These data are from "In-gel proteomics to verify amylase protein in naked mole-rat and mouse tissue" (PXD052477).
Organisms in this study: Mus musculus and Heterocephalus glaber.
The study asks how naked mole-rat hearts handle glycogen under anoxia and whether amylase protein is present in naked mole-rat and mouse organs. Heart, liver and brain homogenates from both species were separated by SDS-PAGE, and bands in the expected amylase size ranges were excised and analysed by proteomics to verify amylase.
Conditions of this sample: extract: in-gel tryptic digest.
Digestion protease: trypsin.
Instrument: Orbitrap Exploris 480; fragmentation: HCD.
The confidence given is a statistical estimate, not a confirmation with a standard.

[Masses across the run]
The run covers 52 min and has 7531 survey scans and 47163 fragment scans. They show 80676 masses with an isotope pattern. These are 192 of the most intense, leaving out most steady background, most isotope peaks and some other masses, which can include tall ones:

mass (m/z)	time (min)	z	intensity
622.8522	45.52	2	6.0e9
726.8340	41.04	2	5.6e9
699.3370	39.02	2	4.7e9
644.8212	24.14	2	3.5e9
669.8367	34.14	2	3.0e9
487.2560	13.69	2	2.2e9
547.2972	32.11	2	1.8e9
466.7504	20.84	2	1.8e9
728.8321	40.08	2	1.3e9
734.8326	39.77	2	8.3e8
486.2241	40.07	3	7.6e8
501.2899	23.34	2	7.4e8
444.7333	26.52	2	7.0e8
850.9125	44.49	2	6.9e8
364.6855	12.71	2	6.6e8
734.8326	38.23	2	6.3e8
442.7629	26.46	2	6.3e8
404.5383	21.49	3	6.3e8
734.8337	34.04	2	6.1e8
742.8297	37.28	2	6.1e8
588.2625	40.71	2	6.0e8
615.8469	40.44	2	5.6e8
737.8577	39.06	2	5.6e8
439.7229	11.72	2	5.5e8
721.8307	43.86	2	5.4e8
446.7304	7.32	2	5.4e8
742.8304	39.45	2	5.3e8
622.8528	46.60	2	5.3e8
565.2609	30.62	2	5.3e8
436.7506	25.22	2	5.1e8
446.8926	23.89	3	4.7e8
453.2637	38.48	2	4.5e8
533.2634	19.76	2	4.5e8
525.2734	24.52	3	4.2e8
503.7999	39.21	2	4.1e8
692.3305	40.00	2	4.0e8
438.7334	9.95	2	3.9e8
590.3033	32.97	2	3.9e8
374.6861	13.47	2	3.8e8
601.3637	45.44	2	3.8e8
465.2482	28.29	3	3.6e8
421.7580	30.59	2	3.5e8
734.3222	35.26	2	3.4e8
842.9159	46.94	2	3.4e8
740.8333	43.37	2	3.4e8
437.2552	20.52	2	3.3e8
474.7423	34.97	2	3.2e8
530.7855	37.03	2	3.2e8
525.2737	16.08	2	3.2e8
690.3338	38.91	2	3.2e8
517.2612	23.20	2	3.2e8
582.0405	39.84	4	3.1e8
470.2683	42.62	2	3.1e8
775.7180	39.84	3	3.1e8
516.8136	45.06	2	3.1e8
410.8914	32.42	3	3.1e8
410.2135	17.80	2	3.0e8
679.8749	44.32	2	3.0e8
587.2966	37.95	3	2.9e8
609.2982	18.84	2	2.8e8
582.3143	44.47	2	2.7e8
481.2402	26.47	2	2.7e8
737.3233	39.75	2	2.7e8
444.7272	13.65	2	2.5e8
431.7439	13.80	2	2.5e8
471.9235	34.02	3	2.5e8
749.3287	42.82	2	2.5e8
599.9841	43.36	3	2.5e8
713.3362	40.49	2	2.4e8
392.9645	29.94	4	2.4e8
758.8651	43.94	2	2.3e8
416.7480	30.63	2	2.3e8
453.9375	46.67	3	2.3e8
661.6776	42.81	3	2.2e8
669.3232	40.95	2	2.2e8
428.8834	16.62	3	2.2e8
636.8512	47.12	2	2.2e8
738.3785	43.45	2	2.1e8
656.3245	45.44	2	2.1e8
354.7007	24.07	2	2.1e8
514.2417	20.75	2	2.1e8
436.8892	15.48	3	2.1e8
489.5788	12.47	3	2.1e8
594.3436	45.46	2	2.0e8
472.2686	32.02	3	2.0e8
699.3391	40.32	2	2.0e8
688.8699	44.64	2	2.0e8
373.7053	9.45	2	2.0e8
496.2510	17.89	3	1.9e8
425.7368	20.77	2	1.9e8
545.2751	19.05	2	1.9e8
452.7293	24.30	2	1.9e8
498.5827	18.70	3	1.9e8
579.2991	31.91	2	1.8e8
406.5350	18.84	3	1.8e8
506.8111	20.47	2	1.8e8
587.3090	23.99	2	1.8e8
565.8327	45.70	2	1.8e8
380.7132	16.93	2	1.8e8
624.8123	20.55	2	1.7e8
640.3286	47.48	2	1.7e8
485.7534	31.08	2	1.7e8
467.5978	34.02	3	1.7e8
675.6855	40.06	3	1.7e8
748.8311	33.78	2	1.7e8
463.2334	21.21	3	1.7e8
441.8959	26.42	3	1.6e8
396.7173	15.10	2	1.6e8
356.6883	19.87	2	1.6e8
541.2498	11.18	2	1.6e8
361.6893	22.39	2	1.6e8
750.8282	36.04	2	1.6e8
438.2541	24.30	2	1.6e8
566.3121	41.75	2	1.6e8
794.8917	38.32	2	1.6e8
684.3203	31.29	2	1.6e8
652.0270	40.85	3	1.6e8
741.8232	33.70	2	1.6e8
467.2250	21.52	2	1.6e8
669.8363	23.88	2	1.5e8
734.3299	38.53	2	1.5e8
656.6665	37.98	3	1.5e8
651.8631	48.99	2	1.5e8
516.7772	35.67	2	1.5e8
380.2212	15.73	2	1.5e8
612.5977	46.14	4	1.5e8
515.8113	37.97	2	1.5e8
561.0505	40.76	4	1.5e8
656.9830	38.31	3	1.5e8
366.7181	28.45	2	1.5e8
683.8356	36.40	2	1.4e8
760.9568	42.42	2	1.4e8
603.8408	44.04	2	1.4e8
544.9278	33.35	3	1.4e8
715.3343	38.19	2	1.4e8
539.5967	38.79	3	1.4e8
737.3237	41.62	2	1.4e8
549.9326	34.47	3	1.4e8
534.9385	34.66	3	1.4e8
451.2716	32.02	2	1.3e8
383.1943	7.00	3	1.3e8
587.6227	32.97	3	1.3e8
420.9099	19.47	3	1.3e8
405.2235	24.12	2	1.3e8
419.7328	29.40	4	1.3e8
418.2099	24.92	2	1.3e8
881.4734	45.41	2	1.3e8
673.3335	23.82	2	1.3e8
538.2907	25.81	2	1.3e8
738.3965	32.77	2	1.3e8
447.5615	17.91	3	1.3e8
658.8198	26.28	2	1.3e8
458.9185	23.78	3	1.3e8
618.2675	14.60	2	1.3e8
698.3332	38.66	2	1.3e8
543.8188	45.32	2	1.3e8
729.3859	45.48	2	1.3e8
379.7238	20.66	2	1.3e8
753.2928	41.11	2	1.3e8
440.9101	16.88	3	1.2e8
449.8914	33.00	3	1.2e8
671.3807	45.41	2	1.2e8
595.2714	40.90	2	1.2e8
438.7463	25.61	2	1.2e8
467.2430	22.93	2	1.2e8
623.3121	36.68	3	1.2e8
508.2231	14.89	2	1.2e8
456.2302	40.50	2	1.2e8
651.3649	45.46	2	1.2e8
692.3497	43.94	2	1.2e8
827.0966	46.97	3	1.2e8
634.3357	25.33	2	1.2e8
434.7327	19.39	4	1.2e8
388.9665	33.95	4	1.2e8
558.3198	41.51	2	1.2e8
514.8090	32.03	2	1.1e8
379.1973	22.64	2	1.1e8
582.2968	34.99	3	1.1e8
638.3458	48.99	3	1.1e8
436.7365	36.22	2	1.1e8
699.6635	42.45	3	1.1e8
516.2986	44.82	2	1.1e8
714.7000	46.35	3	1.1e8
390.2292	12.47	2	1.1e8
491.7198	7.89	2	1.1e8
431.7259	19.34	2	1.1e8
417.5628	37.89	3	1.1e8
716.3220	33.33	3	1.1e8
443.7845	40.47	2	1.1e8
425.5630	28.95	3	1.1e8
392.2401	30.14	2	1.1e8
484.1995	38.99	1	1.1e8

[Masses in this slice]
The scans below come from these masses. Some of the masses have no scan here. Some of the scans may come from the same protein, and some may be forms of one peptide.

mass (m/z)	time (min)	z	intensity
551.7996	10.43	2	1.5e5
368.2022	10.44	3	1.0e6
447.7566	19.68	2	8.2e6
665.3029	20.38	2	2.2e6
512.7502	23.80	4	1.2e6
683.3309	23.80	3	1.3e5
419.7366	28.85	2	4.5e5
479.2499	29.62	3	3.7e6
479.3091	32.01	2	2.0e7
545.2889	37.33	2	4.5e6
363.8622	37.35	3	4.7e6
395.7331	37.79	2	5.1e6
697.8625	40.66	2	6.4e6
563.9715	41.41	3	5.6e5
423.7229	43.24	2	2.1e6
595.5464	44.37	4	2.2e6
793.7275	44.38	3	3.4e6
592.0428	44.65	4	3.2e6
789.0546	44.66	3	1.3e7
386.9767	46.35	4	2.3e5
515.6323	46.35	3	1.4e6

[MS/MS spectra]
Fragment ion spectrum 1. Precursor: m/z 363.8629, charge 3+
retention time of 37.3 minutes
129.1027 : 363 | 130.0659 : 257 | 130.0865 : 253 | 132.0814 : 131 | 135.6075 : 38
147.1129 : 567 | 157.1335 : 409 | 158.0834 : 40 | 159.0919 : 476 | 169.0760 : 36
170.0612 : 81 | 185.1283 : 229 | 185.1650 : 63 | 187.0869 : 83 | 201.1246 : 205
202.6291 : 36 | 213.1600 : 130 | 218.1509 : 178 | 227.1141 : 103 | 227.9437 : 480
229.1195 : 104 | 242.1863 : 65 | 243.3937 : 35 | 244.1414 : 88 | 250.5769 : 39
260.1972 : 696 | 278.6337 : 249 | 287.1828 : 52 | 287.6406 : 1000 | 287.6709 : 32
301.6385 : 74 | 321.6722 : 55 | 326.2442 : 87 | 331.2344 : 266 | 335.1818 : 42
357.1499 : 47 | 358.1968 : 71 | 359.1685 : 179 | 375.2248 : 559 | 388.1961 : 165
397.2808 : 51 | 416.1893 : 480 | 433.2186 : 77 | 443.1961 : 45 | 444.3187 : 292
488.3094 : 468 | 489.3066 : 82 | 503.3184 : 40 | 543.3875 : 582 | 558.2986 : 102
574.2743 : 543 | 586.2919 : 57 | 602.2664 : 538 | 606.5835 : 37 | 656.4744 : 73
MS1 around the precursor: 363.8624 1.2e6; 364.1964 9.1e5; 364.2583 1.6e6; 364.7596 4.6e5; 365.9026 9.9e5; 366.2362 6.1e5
Ion assignments:
- y1-H2O, 129.1027
- y1-NH3, 130.0865
- y1, 147.1129
- immonium W, 159.0919
- b2-NH3, 227.1141
- y2-H2O, 242.1863
- b2, 244.1414
- y2, 260.1972
- b5++, 301.6385
- y3-NH3, 358.1968
- b3, 359.1685
- y3, 375.2248
- a4, 388.1961
- b4, 416.1893
- y4, 488.3094
- a5, 574.2743
- b5, 602.2664
Peptide: SRDGWLDLK
Est. probability: 0.99
Competing matches: n/a
From: medium-chain acyl-CoA ligase (ACSM2A, A0A0P6J0N2, Heterocephalus glaber)

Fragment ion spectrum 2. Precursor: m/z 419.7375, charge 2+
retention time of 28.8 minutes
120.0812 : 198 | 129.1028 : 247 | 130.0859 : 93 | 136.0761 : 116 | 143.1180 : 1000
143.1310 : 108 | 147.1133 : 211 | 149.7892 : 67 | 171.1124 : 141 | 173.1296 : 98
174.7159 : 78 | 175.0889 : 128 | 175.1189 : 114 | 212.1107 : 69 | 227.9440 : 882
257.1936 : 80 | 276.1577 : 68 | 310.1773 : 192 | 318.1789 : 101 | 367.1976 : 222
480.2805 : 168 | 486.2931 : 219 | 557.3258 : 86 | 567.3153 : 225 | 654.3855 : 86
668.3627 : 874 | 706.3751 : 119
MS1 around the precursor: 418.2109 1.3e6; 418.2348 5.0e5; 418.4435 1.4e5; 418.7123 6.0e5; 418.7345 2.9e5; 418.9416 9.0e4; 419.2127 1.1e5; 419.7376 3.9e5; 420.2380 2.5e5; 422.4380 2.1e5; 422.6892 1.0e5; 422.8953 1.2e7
Ion assignments:
- y1-H2O, 129.1028
- y1-NH3, 130.0859
- immonium Y, 136.0761
- a2, 143.1180
- y1, 147.1133
- b2, 171.1124
- y2, 310.1773
- y3, 367.1976
- y4, 480.2805
- y5, 567.3153
- y6, 668.3627
Peptide: GITSLGYK
Est. probability: 0.99
Competing matches: n/a
From: Alpha-aminoadipic semialdehyde synthase, mitochondrial (Aass, G5AZE2, Heterocephalus glaber)

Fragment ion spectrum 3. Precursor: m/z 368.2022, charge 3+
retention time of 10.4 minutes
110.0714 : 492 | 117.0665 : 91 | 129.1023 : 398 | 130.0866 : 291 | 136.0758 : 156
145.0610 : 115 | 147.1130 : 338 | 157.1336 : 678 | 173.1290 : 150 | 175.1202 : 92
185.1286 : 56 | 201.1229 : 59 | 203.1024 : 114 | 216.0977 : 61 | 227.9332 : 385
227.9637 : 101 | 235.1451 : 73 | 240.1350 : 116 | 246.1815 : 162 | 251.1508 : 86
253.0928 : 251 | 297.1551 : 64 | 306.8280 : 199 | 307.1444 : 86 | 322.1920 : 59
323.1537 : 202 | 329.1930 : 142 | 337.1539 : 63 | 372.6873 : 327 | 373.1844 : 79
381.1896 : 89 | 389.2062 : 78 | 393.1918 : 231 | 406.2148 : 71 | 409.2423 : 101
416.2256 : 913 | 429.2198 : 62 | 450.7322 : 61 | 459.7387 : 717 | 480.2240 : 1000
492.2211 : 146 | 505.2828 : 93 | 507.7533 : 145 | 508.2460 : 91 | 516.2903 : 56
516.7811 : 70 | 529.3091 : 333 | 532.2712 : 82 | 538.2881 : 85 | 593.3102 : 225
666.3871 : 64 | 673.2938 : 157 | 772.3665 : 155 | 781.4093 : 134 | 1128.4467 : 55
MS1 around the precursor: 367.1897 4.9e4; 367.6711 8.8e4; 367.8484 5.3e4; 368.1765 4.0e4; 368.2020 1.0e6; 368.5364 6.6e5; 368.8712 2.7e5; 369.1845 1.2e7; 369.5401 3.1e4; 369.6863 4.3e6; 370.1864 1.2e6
Ion assignments:
- immonium H, 110.0714
- y1-H2O, 129.1023
- y1-NH3, 130.0866
- immonium Y, 136.0758
- y1, 147.1130
- a2, 157.1336
- b2, 185.1286
- y2, 246.1815
- y7+++, 306.8280
- internal HDK, 381.1896
- y3, 409.2423
- y7-H2O++, 450.7322
- y7++, 459.7387
- y4, 538.2881
- y5, 666.3871
- y6, 781.4093
Peptide: AIHDKEYVK
Est. probability: 0.99
Competing matches: n/a
From: Alpha-aminoadipic semialdehyde synthase, mitochondrial (Aass, G5AZE2, Heterocephalus glaber)

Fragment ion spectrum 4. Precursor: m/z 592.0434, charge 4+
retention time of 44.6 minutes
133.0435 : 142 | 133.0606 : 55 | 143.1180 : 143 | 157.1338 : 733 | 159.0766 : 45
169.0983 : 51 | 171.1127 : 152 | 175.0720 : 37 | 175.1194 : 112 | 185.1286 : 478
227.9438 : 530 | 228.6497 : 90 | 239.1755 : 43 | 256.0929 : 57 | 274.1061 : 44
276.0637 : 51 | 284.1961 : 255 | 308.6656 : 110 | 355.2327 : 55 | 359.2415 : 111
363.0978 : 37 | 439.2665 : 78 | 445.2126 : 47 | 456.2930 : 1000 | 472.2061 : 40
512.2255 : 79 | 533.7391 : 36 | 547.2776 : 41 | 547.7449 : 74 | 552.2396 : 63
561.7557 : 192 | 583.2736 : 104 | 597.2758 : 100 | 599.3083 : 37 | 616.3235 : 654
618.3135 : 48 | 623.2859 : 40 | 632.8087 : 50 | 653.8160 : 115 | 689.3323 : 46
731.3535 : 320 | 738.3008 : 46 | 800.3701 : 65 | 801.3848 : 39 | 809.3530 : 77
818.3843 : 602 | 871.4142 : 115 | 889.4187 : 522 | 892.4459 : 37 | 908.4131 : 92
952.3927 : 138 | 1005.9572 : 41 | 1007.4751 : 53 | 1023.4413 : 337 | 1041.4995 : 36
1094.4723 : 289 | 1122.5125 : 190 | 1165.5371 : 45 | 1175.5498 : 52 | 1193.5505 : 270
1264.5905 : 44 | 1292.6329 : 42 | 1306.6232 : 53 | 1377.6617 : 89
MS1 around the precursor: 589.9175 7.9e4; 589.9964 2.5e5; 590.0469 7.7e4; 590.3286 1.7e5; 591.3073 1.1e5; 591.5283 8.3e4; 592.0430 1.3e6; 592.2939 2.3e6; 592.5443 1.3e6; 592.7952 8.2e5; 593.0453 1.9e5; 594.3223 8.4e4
Ion assignments:
- immonium C(cam), 133.0435
- internal VA-CO, 143.1180
- a2, 157.1338
- internal AS, 159.0766
- internal PA, 169.0983
- internal VA, 171.1127
- y1, 175.1194
- b2, 185.1286
- y4++, 228.6497
- internal DC[Carbamidomethyl], 276.0637
- b3, 284.1961
- y5++, 308.6656
- b4, 355.2327
- y3, 359.2415
- internal SDC[Carbamidomethyl], 363.0978
- y4-NH3, 439.2665
- y8++, 445.2126
- y4, 456.2930
- y5, 616.3235
- b13++, 653.8160
- b14++, 689.3323
- y6, 731.3535
- y7-H2O, 800.3701
- y7, 818.3843
- y8-H2O, 871.4142
- y8, 889.4187
- y19++, 1005.9572
- b13, 1306.6232
- b14, 1377.6617
Peptide: AIVAGDEVAHEVDAVASDC[Carbamidomethyl]PALR
Est. probability: 0.99
Competing matches: n/a
From: medium-chain acyl-CoA ligase (ACSM2A, A0A0P6J0N2, Heterocephalus glaber)

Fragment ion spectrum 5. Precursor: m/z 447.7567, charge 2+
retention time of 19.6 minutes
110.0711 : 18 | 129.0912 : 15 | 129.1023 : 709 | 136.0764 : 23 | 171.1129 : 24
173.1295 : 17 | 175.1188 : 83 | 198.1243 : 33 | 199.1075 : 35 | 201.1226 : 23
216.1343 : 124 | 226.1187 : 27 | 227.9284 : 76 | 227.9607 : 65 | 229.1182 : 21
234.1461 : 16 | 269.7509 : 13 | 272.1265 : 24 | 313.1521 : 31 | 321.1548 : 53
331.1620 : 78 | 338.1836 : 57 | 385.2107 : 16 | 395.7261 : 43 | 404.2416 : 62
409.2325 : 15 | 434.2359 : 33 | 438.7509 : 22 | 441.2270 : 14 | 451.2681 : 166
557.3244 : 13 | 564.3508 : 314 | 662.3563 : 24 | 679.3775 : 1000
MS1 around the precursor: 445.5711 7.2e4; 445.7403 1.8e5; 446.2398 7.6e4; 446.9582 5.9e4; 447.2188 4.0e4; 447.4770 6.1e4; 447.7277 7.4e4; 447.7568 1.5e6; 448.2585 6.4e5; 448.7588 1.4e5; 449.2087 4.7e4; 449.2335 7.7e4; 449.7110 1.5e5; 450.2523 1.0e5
Ion assignments:
- immonium Y, 136.0764
- y1, 175.1188
- b2-H2O, 198.1243
- b2-NH3, 199.1075
- internal DI-CO, 201.1226
- b2, 216.1343
- internal DI, 229.1182
- b3-H2O, 313.1521
- y2-NH3, 321.1548
- b3, 331.1620
- y2, 338.1836
- y6-NH3++, 395.7261
- y6++, 404.2416
- y3-NH3, 434.2359
- p-H2O++, 438.7509
- y3, 451.2681
- b5, 557.3244
- y4, 564.3508
- y5-NH3, 662.3563
- y5, 679.3775
Peptide: SKDILYR
Est. probability: 0.99
Competing matches: n/a
From: medium-chain acyl-CoA ligase (ACSM2A, A0A0P6J0N2, Heterocephalus glaber)

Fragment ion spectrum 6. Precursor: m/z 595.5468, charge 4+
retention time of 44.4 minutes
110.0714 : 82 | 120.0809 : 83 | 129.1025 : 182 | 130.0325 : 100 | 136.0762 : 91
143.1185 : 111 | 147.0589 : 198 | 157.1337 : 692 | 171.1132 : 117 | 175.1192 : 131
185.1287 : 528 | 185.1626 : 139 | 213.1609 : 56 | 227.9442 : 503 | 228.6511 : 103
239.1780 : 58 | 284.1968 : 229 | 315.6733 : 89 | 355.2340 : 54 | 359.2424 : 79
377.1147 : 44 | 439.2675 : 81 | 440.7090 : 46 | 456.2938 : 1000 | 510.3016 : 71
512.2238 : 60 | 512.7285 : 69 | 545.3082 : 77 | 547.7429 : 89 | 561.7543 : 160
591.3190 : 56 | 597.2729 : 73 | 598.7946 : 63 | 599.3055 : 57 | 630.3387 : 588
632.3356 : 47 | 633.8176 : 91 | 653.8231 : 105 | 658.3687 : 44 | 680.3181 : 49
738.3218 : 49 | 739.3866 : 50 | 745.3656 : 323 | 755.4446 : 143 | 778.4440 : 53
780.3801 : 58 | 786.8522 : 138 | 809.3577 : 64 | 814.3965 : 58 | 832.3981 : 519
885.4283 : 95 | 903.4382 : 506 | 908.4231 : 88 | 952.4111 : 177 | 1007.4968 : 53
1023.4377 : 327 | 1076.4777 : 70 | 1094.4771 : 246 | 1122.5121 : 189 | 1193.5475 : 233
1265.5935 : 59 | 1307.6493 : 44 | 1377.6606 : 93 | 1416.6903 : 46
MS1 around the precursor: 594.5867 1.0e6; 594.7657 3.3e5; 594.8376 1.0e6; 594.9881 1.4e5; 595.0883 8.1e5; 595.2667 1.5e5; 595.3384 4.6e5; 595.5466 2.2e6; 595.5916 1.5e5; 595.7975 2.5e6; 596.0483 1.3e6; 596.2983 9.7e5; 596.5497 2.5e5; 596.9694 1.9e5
Compared with scan 4, the neutral mass is about 14.01 Da heavier. Shared peaks include that scan's b3, b4, b13++, b14, y1, y3, y4 and y4++. Moved by the same mass, divided by the ion's charge: that scan's y5 to 630.3387, y5++ to 315.6733, y6 to 745.3656, y7 to 832.3981, y8 to 903.4382.
Ion assignments:
- immonium H, 110.0714
- internal VA-CO, 143.1185
- a2, 157.1337
- internal VA, 171.1132
- y1, 175.1192
- b2, 185.1287
- internal IV, 213.1609
- y4++, 228.6511
- b3, 284.1968
- y5++, 315.6733
- b4, 355.2340
- y3, 359.2424
- internal SDC[Propionamide], 377.1147
- y4-NH3, 439.2675
- y4, 456.2938
- y5, 630.3387
- b13++, 653.8231
- y6, 745.3656
- y7-H2O, 814.3965
- y7, 832.3981
- y8-H2O, 885.4283
- y8, 903.4382
- b14, 1377.6606
- y13, 1416.6903
Peptide: AIVAGDEVAHEVDAVASDC[Propionamide]PALR
Est. probability: 0.90
Competing matches: n/a
From: medium-chain acyl-CoA ligase (ACSM2A, A0A0P6J0N2, Heterocephalus glaber)

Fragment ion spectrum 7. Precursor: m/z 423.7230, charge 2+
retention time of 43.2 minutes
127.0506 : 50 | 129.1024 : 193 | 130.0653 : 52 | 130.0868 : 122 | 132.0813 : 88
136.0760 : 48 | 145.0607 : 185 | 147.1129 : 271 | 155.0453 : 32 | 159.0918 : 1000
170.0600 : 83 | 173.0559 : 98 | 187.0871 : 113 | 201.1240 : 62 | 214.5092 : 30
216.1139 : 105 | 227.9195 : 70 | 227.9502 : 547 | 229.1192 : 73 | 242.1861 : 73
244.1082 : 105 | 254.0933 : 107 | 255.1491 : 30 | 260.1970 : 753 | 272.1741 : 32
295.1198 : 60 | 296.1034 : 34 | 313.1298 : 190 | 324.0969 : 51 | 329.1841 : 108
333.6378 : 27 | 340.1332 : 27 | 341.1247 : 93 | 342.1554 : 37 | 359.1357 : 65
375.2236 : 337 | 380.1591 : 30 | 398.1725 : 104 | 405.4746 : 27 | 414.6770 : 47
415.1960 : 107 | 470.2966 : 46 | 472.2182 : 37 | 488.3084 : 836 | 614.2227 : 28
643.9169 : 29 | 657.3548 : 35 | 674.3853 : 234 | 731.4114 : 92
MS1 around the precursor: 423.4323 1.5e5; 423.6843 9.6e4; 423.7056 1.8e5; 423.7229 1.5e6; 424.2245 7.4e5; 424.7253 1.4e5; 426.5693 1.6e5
Compared with scan 1, the neutral mass is about 243.14 Da lighter. Shared peaks include that scan's y1, y2, y3 and y4. Shifted by that mass: that scan's b4 to 173.0559 (b2 here), b5 to 359.1357 (b3 here).
Ion assignments:
- y1-H2O, 129.1024
- y1-NH3, 130.0868
- a2, 145.0607
- y1, 147.1129
- b2-H2O, 155.0453
- immonium W, 159.0918
- b2, 173.0559
- internal LD-CO, 201.1240
- internal GW-CO, 216.1139
- internal LD, 229.1192
- y2-H2O, 242.1861
- internal GW, 244.1082
- y2, 260.1970
- y5-NH3++, 329.1841
- b3-H2O, 341.1247
- b3, 359.1357
- y3, 375.2236
- internal WLD, 415.1960
- y4-H2O, 470.2966
- b4, 472.2182
- y4, 488.3084
- y5-NH3, 657.3548
- y5, 674.3853
- y6, 731.4114
Peptide: DGWLDLK
Est. probability: 0.99
Competing matches: n/a
From: medium-chain acyl-CoA ligase (ACSM2A, A0A0P6J0N2, Heterocephalus glaber)

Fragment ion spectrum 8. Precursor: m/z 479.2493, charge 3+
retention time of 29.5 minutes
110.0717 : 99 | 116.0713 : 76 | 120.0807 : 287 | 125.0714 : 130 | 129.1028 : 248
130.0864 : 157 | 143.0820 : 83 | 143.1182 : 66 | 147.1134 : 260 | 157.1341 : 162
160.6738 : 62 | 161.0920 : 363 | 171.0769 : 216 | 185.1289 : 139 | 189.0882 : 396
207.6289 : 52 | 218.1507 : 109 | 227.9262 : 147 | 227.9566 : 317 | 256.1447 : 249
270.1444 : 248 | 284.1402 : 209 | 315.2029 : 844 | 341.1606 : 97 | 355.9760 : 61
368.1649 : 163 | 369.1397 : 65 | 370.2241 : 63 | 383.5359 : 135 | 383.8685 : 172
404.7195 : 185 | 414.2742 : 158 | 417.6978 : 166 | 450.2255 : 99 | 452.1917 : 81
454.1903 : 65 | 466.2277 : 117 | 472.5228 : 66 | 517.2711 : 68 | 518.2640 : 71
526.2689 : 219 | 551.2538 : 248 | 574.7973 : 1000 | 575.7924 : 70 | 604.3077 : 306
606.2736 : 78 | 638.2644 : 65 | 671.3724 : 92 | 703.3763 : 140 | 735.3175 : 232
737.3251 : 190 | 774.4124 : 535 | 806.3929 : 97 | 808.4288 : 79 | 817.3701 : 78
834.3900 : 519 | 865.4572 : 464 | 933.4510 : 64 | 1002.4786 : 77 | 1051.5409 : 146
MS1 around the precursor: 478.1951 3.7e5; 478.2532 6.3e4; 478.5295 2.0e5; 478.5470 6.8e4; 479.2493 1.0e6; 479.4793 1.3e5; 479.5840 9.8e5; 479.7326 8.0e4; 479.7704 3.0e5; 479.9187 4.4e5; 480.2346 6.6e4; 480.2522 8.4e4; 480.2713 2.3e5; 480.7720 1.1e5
Ion assignments:
- immonium H, 110.0717
- y1-H2O, 129.1028
- y1-NH3, 130.0864
- y1, 147.1134
- a2, 161.0920
- b2-H2O, 171.0769
- b2, 189.0882
- y2, 218.1507
- internal PW-CO, 256.1447
- b3-H2O, 270.1444
- internal PW, 284.1402
- y3, 315.2029
- internal PWG, 341.1606
- y10+++, 383.5359
- y10+++ M+1, 383.8685
- y7++, 404.7195
- y4, 414.2742
- internal GHQE, 452.1917
- y9-H2O++, 517.2711
- y9++, 526.2689
- y10++, 574.7973
- y6, 671.3724
- y7, 808.4288
- y8, 865.4572
- y9, 1051.5409
Peptide: TSVPWGHQEVPAK
Est. probability: 0.99
Competing matches: n/a
From: medium-chain acyl-CoA ligase (ACSM2A, A0A0P6J0N2, Heterocephalus glaber)

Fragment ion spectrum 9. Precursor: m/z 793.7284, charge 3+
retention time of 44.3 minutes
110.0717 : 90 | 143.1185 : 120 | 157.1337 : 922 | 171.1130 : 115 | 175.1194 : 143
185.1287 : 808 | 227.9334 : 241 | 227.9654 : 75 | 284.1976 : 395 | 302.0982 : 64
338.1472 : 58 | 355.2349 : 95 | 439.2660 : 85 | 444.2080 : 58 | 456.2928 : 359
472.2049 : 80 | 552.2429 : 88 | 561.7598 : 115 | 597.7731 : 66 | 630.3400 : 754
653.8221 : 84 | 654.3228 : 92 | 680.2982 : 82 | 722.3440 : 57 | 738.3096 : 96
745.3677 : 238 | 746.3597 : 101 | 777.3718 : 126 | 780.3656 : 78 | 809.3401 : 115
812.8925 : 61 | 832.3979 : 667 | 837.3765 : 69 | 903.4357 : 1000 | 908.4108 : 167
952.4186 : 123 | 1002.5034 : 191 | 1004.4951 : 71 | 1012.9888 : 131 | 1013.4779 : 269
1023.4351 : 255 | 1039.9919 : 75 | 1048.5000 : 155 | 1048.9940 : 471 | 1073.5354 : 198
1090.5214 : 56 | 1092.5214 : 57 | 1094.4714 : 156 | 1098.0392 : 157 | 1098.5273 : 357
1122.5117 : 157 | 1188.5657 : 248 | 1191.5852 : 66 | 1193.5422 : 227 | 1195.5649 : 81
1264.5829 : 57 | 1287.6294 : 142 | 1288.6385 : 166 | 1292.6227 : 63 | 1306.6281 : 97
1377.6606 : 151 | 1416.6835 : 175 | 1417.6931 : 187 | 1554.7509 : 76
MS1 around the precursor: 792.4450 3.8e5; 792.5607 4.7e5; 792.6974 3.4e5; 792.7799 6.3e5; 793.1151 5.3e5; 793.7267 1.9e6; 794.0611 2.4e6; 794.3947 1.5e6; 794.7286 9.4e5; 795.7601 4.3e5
Same neutral mass as scan 6, in a different charge state and at about the same time. Recurring here: that scan's b14, y1, y4, y5, y6, y7, y8 and y13.
Ion assignments:
- immonium H, 110.0717
- internal VA-CO, 143.1185
- a2, 157.1337
- internal VA, 171.1130
- y1, 175.1194
- b2, 185.1287
- b3, 284.1976
- internal GDE, 302.0982
- internal AHE, 338.1472
- b4, 355.2349
- y4-NH3, 439.2660
- y4, 456.2928
- y5, 630.3400
- b13++, 653.8221
- b13++ M+1, 654.3228
- y6, 745.3677
- y14++, 777.3718
- y15++, 812.8925
- y7, 832.3979
- y8, 903.4357
- y9, 1002.5034
- y20++, 1048.5000
- y10, 1073.5354
- b11, 1092.5214
- y11, 1188.5657
- y12, 1287.6294
- y12 M+1, 1288.6385
- b13, 1306.6281
- b14, 1377.6606
- y13, 1416.6835
- y13 M+1, 1417.6931
Peptide: AIVAGDEVAHEVDAVASDC[Propionamide]PALR
Est. probability: 0.90
Competing matches: n/a
From: medium-chain acyl-CoA ligase (ACSM2A, A0A0P6J0N2, Heterocephalus glaber)

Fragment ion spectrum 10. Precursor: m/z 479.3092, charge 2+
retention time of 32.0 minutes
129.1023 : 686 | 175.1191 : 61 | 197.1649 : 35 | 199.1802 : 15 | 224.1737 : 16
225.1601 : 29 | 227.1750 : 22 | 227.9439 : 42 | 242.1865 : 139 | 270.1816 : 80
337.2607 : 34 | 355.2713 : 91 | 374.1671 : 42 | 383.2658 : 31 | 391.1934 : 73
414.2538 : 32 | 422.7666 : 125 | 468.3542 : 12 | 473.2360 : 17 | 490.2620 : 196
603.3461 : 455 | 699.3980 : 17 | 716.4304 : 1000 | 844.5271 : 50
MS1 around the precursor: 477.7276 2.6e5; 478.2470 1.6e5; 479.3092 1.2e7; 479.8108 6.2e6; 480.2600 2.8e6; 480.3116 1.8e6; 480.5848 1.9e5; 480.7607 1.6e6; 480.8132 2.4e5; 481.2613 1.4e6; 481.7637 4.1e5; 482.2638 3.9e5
Ion assignments:
- y1, 175.1191
- internal LL-CO, 199.1802
- b2-H2O, 224.1737
- b2-NH3, 225.1601
- internal LL, 227.1750
- b2, 242.1865
- b3-H2O, 337.2607
- b3, 355.2713
- y3-NH3, 374.1671
- y3, 391.1934
- y7-NH3++, 414.2538
- y7++, 422.7666
- b4, 468.3542
- y4-NH3, 473.2360
- y4, 490.2620
- y5, 603.3461
- y6-NH3, 699.3980
- y6, 716.4304
- y7, 844.5271
Peptide: LKLLVSER
Est. probability: 0.99
Competing matches: n/a
From: medium-chain acyl-CoA ligase (ACSM2A, A0A0P6J0N2, Heterocephalus glaber)

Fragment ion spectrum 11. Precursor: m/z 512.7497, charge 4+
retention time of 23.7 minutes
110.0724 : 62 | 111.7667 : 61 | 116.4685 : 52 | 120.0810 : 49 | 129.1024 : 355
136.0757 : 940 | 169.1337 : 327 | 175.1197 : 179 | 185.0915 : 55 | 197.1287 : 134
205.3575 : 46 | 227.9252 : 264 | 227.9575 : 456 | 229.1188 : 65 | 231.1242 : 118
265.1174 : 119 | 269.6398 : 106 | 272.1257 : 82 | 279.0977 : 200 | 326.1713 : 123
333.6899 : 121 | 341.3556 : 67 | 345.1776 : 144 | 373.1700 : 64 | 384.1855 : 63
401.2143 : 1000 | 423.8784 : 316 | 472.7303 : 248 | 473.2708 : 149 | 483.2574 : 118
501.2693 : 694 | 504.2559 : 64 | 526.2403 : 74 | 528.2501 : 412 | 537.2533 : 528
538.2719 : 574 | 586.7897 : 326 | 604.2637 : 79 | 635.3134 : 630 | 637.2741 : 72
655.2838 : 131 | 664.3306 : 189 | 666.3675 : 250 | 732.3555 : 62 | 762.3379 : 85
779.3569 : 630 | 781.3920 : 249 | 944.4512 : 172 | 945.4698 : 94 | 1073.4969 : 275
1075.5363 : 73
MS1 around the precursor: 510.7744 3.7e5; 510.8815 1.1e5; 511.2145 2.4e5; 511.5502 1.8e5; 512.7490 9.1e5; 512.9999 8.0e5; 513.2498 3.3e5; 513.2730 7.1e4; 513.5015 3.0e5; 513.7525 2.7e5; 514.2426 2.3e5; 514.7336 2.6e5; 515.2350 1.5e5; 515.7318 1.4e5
Ion assignments:
- immonium H, 110.0724
- immonium Y, 136.0757
- internal PV-CO, 169.1337
- y1, 175.1197
- internal PV, 197.1287
- internal VE, 229.1188
- y4++, 269.6398
- internal DGV, 272.1257
- internal YD, 279.0977
- internal PVE, 326.1713
- y5++, 333.6899
- b3, 345.1776
- internal TDGV, 373.1700
- b4-H2O, 384.1855
- y3, 401.2143
- y10+++, 423.8784
- y7++, 472.7303
- a5, 473.2708
- b5-H2O, 483.2574
- b5, 501.2693
- y8-H2O++, 528.2501
- y8++, 537.2533
- y4, 538.2719
- y9++, 586.7897
- internal PVEYD, 604.2637
- y10++, 635.3134
- b6, 664.3306
- y5, 666.3675
- internal PVEYDK, 732.3555
- b7-NH3, 762.3379
- b7, 779.3569
- y6, 781.3920
- y7, 944.4512
- y8, 1073.4969
Peptide: KTDGVYDPVEYDKHPER
Est. probability: 0.99
Competing matches: n/a
From: Alpha-aminoadipic semialdehyde synthase, mitochondrial (Aass, G5AZE2, Heterocephalus glaber)

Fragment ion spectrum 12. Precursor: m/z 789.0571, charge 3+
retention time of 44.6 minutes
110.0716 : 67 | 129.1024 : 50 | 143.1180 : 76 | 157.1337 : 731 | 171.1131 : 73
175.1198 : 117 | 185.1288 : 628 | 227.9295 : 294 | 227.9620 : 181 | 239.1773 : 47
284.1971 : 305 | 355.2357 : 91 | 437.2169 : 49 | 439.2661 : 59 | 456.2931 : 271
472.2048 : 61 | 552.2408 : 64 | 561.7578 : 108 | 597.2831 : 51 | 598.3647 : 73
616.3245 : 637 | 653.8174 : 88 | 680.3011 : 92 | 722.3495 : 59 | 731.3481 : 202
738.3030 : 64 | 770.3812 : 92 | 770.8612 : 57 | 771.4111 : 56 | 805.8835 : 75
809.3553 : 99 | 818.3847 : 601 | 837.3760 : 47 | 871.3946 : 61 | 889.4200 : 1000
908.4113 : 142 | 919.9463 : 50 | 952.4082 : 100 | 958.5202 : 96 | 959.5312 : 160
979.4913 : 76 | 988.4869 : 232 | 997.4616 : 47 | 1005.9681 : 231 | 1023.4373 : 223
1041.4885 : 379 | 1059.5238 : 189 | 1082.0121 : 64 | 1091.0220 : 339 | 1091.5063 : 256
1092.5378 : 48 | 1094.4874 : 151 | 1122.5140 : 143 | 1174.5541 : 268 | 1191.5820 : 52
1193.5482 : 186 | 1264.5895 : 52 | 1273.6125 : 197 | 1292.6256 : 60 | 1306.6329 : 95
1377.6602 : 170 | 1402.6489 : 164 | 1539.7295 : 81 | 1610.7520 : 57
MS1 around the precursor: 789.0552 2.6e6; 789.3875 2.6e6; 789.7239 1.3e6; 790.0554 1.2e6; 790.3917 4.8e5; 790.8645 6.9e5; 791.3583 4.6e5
Same neutral mass as scan 4, at another charge and at about the same time. Recurring here: that scan's b14, y1, y4, y5, y6, y7, y8 and y19++.
Ion assignments:
- immonium H, 110.0716
- internal VA-CO, 143.1180
- a2, 157.1337
- internal VA, 171.1131
- y1, 175.1198
- b2, 185.1288
- b3, 284.1971
- b4, 355.2357
- internal EVAH, 437.2169
- y4-NH3, 439.2661
- y4, 456.2931
- y5, 616.3245
- b13++, 653.8174
- y6, 731.3481
- y15++, 805.8835
- y7, 818.3847
- y8-H2O, 871.3946
- y8, 889.4200
- y17++, 919.9463
- y9, 988.4869
- y19-NH3++, 997.4616
- y19++, 1005.9681
- y20++, 1041.4885
- y10, 1059.5238
- y21-H2O++, 1082.0121
- y21++, 1091.0220
- b11, 1092.5378
- y11, 1174.5541
- b12, 1191.5820
- y12, 1273.6125
- b13, 1306.6329
- b14, 1377.6602
- y13, 1402.6489
- y14, 1539.7295
- y15, 1610.7520
Peptide: AIVAGDEVAHEVDAVASDC[Carbamidomethyl]PALR
Est. probability: 0.99
Competing matches: n/a
From: medium-chain acyl-CoA ligase (ACSM2A, A0A0P6J0N2, Heterocephalus glaber)

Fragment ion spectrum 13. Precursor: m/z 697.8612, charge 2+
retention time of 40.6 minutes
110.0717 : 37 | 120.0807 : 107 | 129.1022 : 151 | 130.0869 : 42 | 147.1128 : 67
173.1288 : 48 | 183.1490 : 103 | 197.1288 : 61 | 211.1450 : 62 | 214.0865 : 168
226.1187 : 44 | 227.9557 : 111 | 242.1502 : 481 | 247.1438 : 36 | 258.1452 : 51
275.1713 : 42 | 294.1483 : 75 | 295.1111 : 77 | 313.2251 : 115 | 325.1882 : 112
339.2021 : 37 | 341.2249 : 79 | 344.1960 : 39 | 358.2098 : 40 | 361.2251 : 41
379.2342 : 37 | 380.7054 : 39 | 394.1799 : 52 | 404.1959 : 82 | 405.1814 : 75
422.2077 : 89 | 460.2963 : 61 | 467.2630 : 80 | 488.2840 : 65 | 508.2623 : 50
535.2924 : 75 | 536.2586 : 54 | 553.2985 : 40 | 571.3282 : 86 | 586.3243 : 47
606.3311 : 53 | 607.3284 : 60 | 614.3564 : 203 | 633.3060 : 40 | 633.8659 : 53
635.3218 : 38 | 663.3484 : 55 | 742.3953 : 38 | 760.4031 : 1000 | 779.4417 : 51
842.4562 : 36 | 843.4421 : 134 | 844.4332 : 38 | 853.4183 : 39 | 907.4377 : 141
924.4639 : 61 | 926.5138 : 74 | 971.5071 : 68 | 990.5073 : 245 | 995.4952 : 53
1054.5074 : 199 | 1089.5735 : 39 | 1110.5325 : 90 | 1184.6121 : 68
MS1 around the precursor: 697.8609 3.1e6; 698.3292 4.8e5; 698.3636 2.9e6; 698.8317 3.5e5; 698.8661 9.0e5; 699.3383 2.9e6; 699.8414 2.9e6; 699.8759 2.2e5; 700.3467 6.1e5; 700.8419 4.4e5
Ion assignments:
- immonium F, 120.0807
- y1-H2O, 129.1022
- y1-NH3, 130.0869
- y1, 147.1128
- internal PGA, 226.1187
- b3, 242.1502
- internal VF, 247.1438
- y2, 294.1483
- internal FM[Oxidation], 295.1111
- internal PGAI, 339.2021
- y3-CH4SO, 358.2098
- y7++, 380.7054
- internal VFM[Oxidation], 394.1799
- y3-H2O, 404.1959
- y3-NH3, 405.1814
- y3, 422.2077
- internal PGAIQ, 467.2630
- b5, 488.2840
- y4, 535.2924
- b6-CH4SO, 571.3282
- y5, 606.3311
- a6, 607.3284
- b6, 635.3218
- y6, 663.3484
- y7, 760.4031
- y8-CH4SO, 843.4421
- y8, 907.4377
- y9-CH4SO, 990.5073
- y9, 1054.5074
- y10-CH4SO, 1089.5735
- b12-CH4SO, 1184.6121
Peptide: AGLVFM[Oxidation]PGAIQM[Oxidation]K
Est. probability: 0.99
Competing matches: n/a
From: medium-chain acyl-CoA ligase (ACSM2A, A0A0P6J0N2, Heterocephalus glaber)

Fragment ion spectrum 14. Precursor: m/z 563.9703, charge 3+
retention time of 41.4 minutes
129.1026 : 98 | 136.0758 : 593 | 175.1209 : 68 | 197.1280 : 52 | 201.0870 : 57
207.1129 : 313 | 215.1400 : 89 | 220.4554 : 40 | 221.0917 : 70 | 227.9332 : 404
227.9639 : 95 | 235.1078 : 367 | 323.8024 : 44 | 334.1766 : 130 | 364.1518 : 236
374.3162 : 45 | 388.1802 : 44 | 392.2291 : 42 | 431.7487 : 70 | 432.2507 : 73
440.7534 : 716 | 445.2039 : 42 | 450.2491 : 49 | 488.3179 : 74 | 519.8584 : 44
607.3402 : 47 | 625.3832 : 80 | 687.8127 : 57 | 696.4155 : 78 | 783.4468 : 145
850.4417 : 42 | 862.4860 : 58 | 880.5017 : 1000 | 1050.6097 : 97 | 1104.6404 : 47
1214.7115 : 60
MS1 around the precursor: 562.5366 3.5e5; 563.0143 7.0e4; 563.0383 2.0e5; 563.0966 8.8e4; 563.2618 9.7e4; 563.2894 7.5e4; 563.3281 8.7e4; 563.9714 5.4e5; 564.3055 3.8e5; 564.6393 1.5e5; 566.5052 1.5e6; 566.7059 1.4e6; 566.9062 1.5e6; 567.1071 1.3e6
Ion assignments:
- immonium Y, 136.0758
- y1, 175.1209
- internal AE, 201.0870
- a2, 207.1129
- internal YG, 221.0917
- b2, 235.1078
- internal IYG, 334.1766
- b3, 364.1518
- y7++, 392.2291
- y8-H2O++, 431.7487
- y8-H2O++ M+1, 432.2507
- y8++, 440.7534
- y4, 488.3179
- y11++, 607.3402
- y5, 625.3832
- y6, 696.4155
- y7, 783.4468
- y8-H2O, 862.4860
- y8, 880.5017
- y10, 1050.6097
Peptide: YAEIYGIPSAHTVLR
Est. probability: 0.99
Competing matches: n/a
From: Alpha-aminoadipic semialdehyde synthase, mitochondrial (Aass, G5AZE2, Heterocephalus glaber)

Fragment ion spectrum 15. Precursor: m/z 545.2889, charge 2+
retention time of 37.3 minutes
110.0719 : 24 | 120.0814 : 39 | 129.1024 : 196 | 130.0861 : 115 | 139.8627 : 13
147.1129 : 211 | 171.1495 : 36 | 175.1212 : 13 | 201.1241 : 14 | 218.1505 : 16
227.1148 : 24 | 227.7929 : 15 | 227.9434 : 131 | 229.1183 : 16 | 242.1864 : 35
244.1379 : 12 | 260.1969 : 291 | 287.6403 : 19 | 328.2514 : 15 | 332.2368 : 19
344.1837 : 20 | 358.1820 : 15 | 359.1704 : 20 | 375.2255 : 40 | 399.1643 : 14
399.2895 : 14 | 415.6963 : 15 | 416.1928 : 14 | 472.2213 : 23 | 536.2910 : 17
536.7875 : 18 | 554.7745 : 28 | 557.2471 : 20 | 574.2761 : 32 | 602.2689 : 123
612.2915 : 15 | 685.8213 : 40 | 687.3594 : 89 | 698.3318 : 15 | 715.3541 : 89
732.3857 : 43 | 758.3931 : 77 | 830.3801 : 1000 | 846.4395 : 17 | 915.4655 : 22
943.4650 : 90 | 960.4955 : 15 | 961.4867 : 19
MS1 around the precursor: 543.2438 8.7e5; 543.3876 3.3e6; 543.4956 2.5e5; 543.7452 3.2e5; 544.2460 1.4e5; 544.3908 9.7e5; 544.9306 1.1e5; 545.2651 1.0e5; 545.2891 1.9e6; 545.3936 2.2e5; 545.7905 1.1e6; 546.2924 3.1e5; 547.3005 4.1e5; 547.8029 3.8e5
Same neutral mass as scan 1, at another charge and at about the same time. Shared peaks include that scan's b2, b3, b4, b5, y1, y2 and y3.
Ion assignments:
- y1-H2O, 129.1024
- y1-NH3, 130.0861
- y1, 147.1129
- internal LD-CO, 201.1241
- b2-NH3, 227.1148
- internal LD, 229.1183
- y2-H2O, 242.1864
- b2, 244.1379
- y2, 260.1969
- b6++, 358.1820
- b3, 359.1704
- y3, 375.2255
- b4-NH3, 399.1643
- b7++, 415.6963
- b4, 416.1928
- internal DGWL, 472.2213
- p-H2O++, 536.2910
- p-H2O++ M+1, 536.7875
- a5, 574.2761
- b5, 602.2689
- a6, 687.3594
- b6-NH3, 698.3318
- b6, 715.3541
- b7, 830.3801
- y7, 846.4395
- a8, 915.4655
- b8, 943.4650
Peptide: SRDGWLDLK
Est. probability: 0.99
Competing matches: n/a
From: medium-chain acyl-CoA ligase (ACSM2A, A0A0P6J0N2, Heterocephalus glaber)

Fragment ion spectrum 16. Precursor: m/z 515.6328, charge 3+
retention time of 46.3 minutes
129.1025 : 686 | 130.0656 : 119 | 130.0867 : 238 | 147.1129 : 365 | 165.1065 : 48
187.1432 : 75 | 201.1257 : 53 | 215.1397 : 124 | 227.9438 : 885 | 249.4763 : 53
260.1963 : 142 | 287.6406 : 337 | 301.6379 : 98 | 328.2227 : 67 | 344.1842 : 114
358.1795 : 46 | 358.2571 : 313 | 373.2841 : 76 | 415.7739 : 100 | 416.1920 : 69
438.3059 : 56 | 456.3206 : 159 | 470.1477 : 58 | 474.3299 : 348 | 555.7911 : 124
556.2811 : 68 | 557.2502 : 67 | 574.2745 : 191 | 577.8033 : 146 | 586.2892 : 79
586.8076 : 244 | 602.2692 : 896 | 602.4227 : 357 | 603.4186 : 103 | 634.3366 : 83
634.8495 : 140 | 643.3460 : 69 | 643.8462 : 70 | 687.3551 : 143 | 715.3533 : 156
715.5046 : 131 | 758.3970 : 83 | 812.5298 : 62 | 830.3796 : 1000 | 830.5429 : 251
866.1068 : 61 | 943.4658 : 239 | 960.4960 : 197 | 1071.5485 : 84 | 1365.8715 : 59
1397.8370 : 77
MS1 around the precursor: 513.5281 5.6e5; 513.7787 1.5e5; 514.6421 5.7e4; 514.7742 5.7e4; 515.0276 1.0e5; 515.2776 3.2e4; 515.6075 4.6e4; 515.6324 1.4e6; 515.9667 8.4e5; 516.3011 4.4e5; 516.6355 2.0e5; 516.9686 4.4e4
Against scan 1, the neutral mass is about 455.31 Da heavier. The peaks in common include scan 1's b4, b5, b5++, y1 and y2. Shifted by that mass: that scan's y3 to 830.5429 (y7 here).
Ion assignments:
- y1-H2O, 129.1025
- y1-NH3, 130.0867
- y1, 147.1129
- y3++, 187.1432
- internal TL, 215.1397
- y2, 260.1963
- b5++, 301.6379
- internal TLL, 328.2227
- b6++, 358.1795
- y6++, 358.2571
- y3, 373.2841
- y7++, 415.7739
- b4, 416.1920
- y4-H2O, 456.3206
- y4, 474.3299
- a5, 574.2745
- b10-H2O++, 577.8033
- b10++, 586.8076
- b5, 602.2692
- y5, 602.4227
- b11-H2O++, 634.3366
- b11++, 643.3460
- b11++ M+1, 643.8462
- a6, 687.3551
- b6, 715.3533
- y6, 715.5046
- y7-H2O, 812.5298
- b7, 830.3796
- y7, 830.5429
- b8, 943.4658
- b9, 1071.5485
Peptide: SRDGWLDLKTLLK
Est. probability: 0.99
Competing matches: n/a
From: medium-chain acyl-CoA ligase (ACSM2A, A0A0P6J0N2, Heterocephalus glaber)

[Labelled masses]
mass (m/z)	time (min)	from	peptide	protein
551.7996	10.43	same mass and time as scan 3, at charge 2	AIHDKEYVK	Aass
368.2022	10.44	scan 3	AIHDKEYVK	Aass
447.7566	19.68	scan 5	SKDILYR	ACSM2A
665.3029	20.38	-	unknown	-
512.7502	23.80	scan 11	KTDGVYDPVEYDKHPER	Aass
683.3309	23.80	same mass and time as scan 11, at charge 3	KTDGVYDPVEYDKHPER	Aass
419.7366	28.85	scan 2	GITSLGYK	Aass
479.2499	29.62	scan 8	TSVPWGHQEVPAK	ACSM2A
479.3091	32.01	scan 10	LKLLVSER	ACSM2A
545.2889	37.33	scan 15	SRDGWLDLK	ACSM2A
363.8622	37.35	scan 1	SRDGWLDLK	ACSM2A
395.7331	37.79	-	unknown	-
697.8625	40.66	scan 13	AGLVFM[Oxidation]PGAIQM[Oxidation]K	ACSM2A
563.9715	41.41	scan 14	YAEIYGIPSAHTVLR	Aass
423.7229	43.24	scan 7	DGWLDLK	ACSM2A
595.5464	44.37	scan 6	AIVAGDEVAHEVDAVASDC[Propionamide]PALR	ACSM2A
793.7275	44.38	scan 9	AIVAGDEVAHEVDAVASDC[Propionamide]PALR	ACSM2A
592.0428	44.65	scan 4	AIVAGDEVAHEVDAVASDC[Carbamidomethyl]PALR	ACSM2A
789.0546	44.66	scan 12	AIVAGDEVAHEVDAVASDC[Carbamidomethyl]PALR	ACSM2A
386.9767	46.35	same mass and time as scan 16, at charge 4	SRDGWLDLKTLLK	ACSM2A
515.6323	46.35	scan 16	SRDGWLDLKTLLK	ACSM2A

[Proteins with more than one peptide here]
- Scans 1, 4, 5, 6, 7, 8, 9, 10, 12, 13, 15 and 16: 8 peptides of medium-chain acyl-CoA ligase (ACSM2A, A0A0P6J0N2, Heterocephalus glaber). These scans cover residues 31-43, 129-148 and 156-199 of its 578 residues.
- Scans 2, 3, 11 and 14: 4 peptides of Alpha-aminoadipic semialdehyde synthase, mitochondrial (Aass, G5AZE2, Heterocephalus glaber). These scans cover residues 49-56, 66-74, 274-290 and 708-722 of its 926 residues.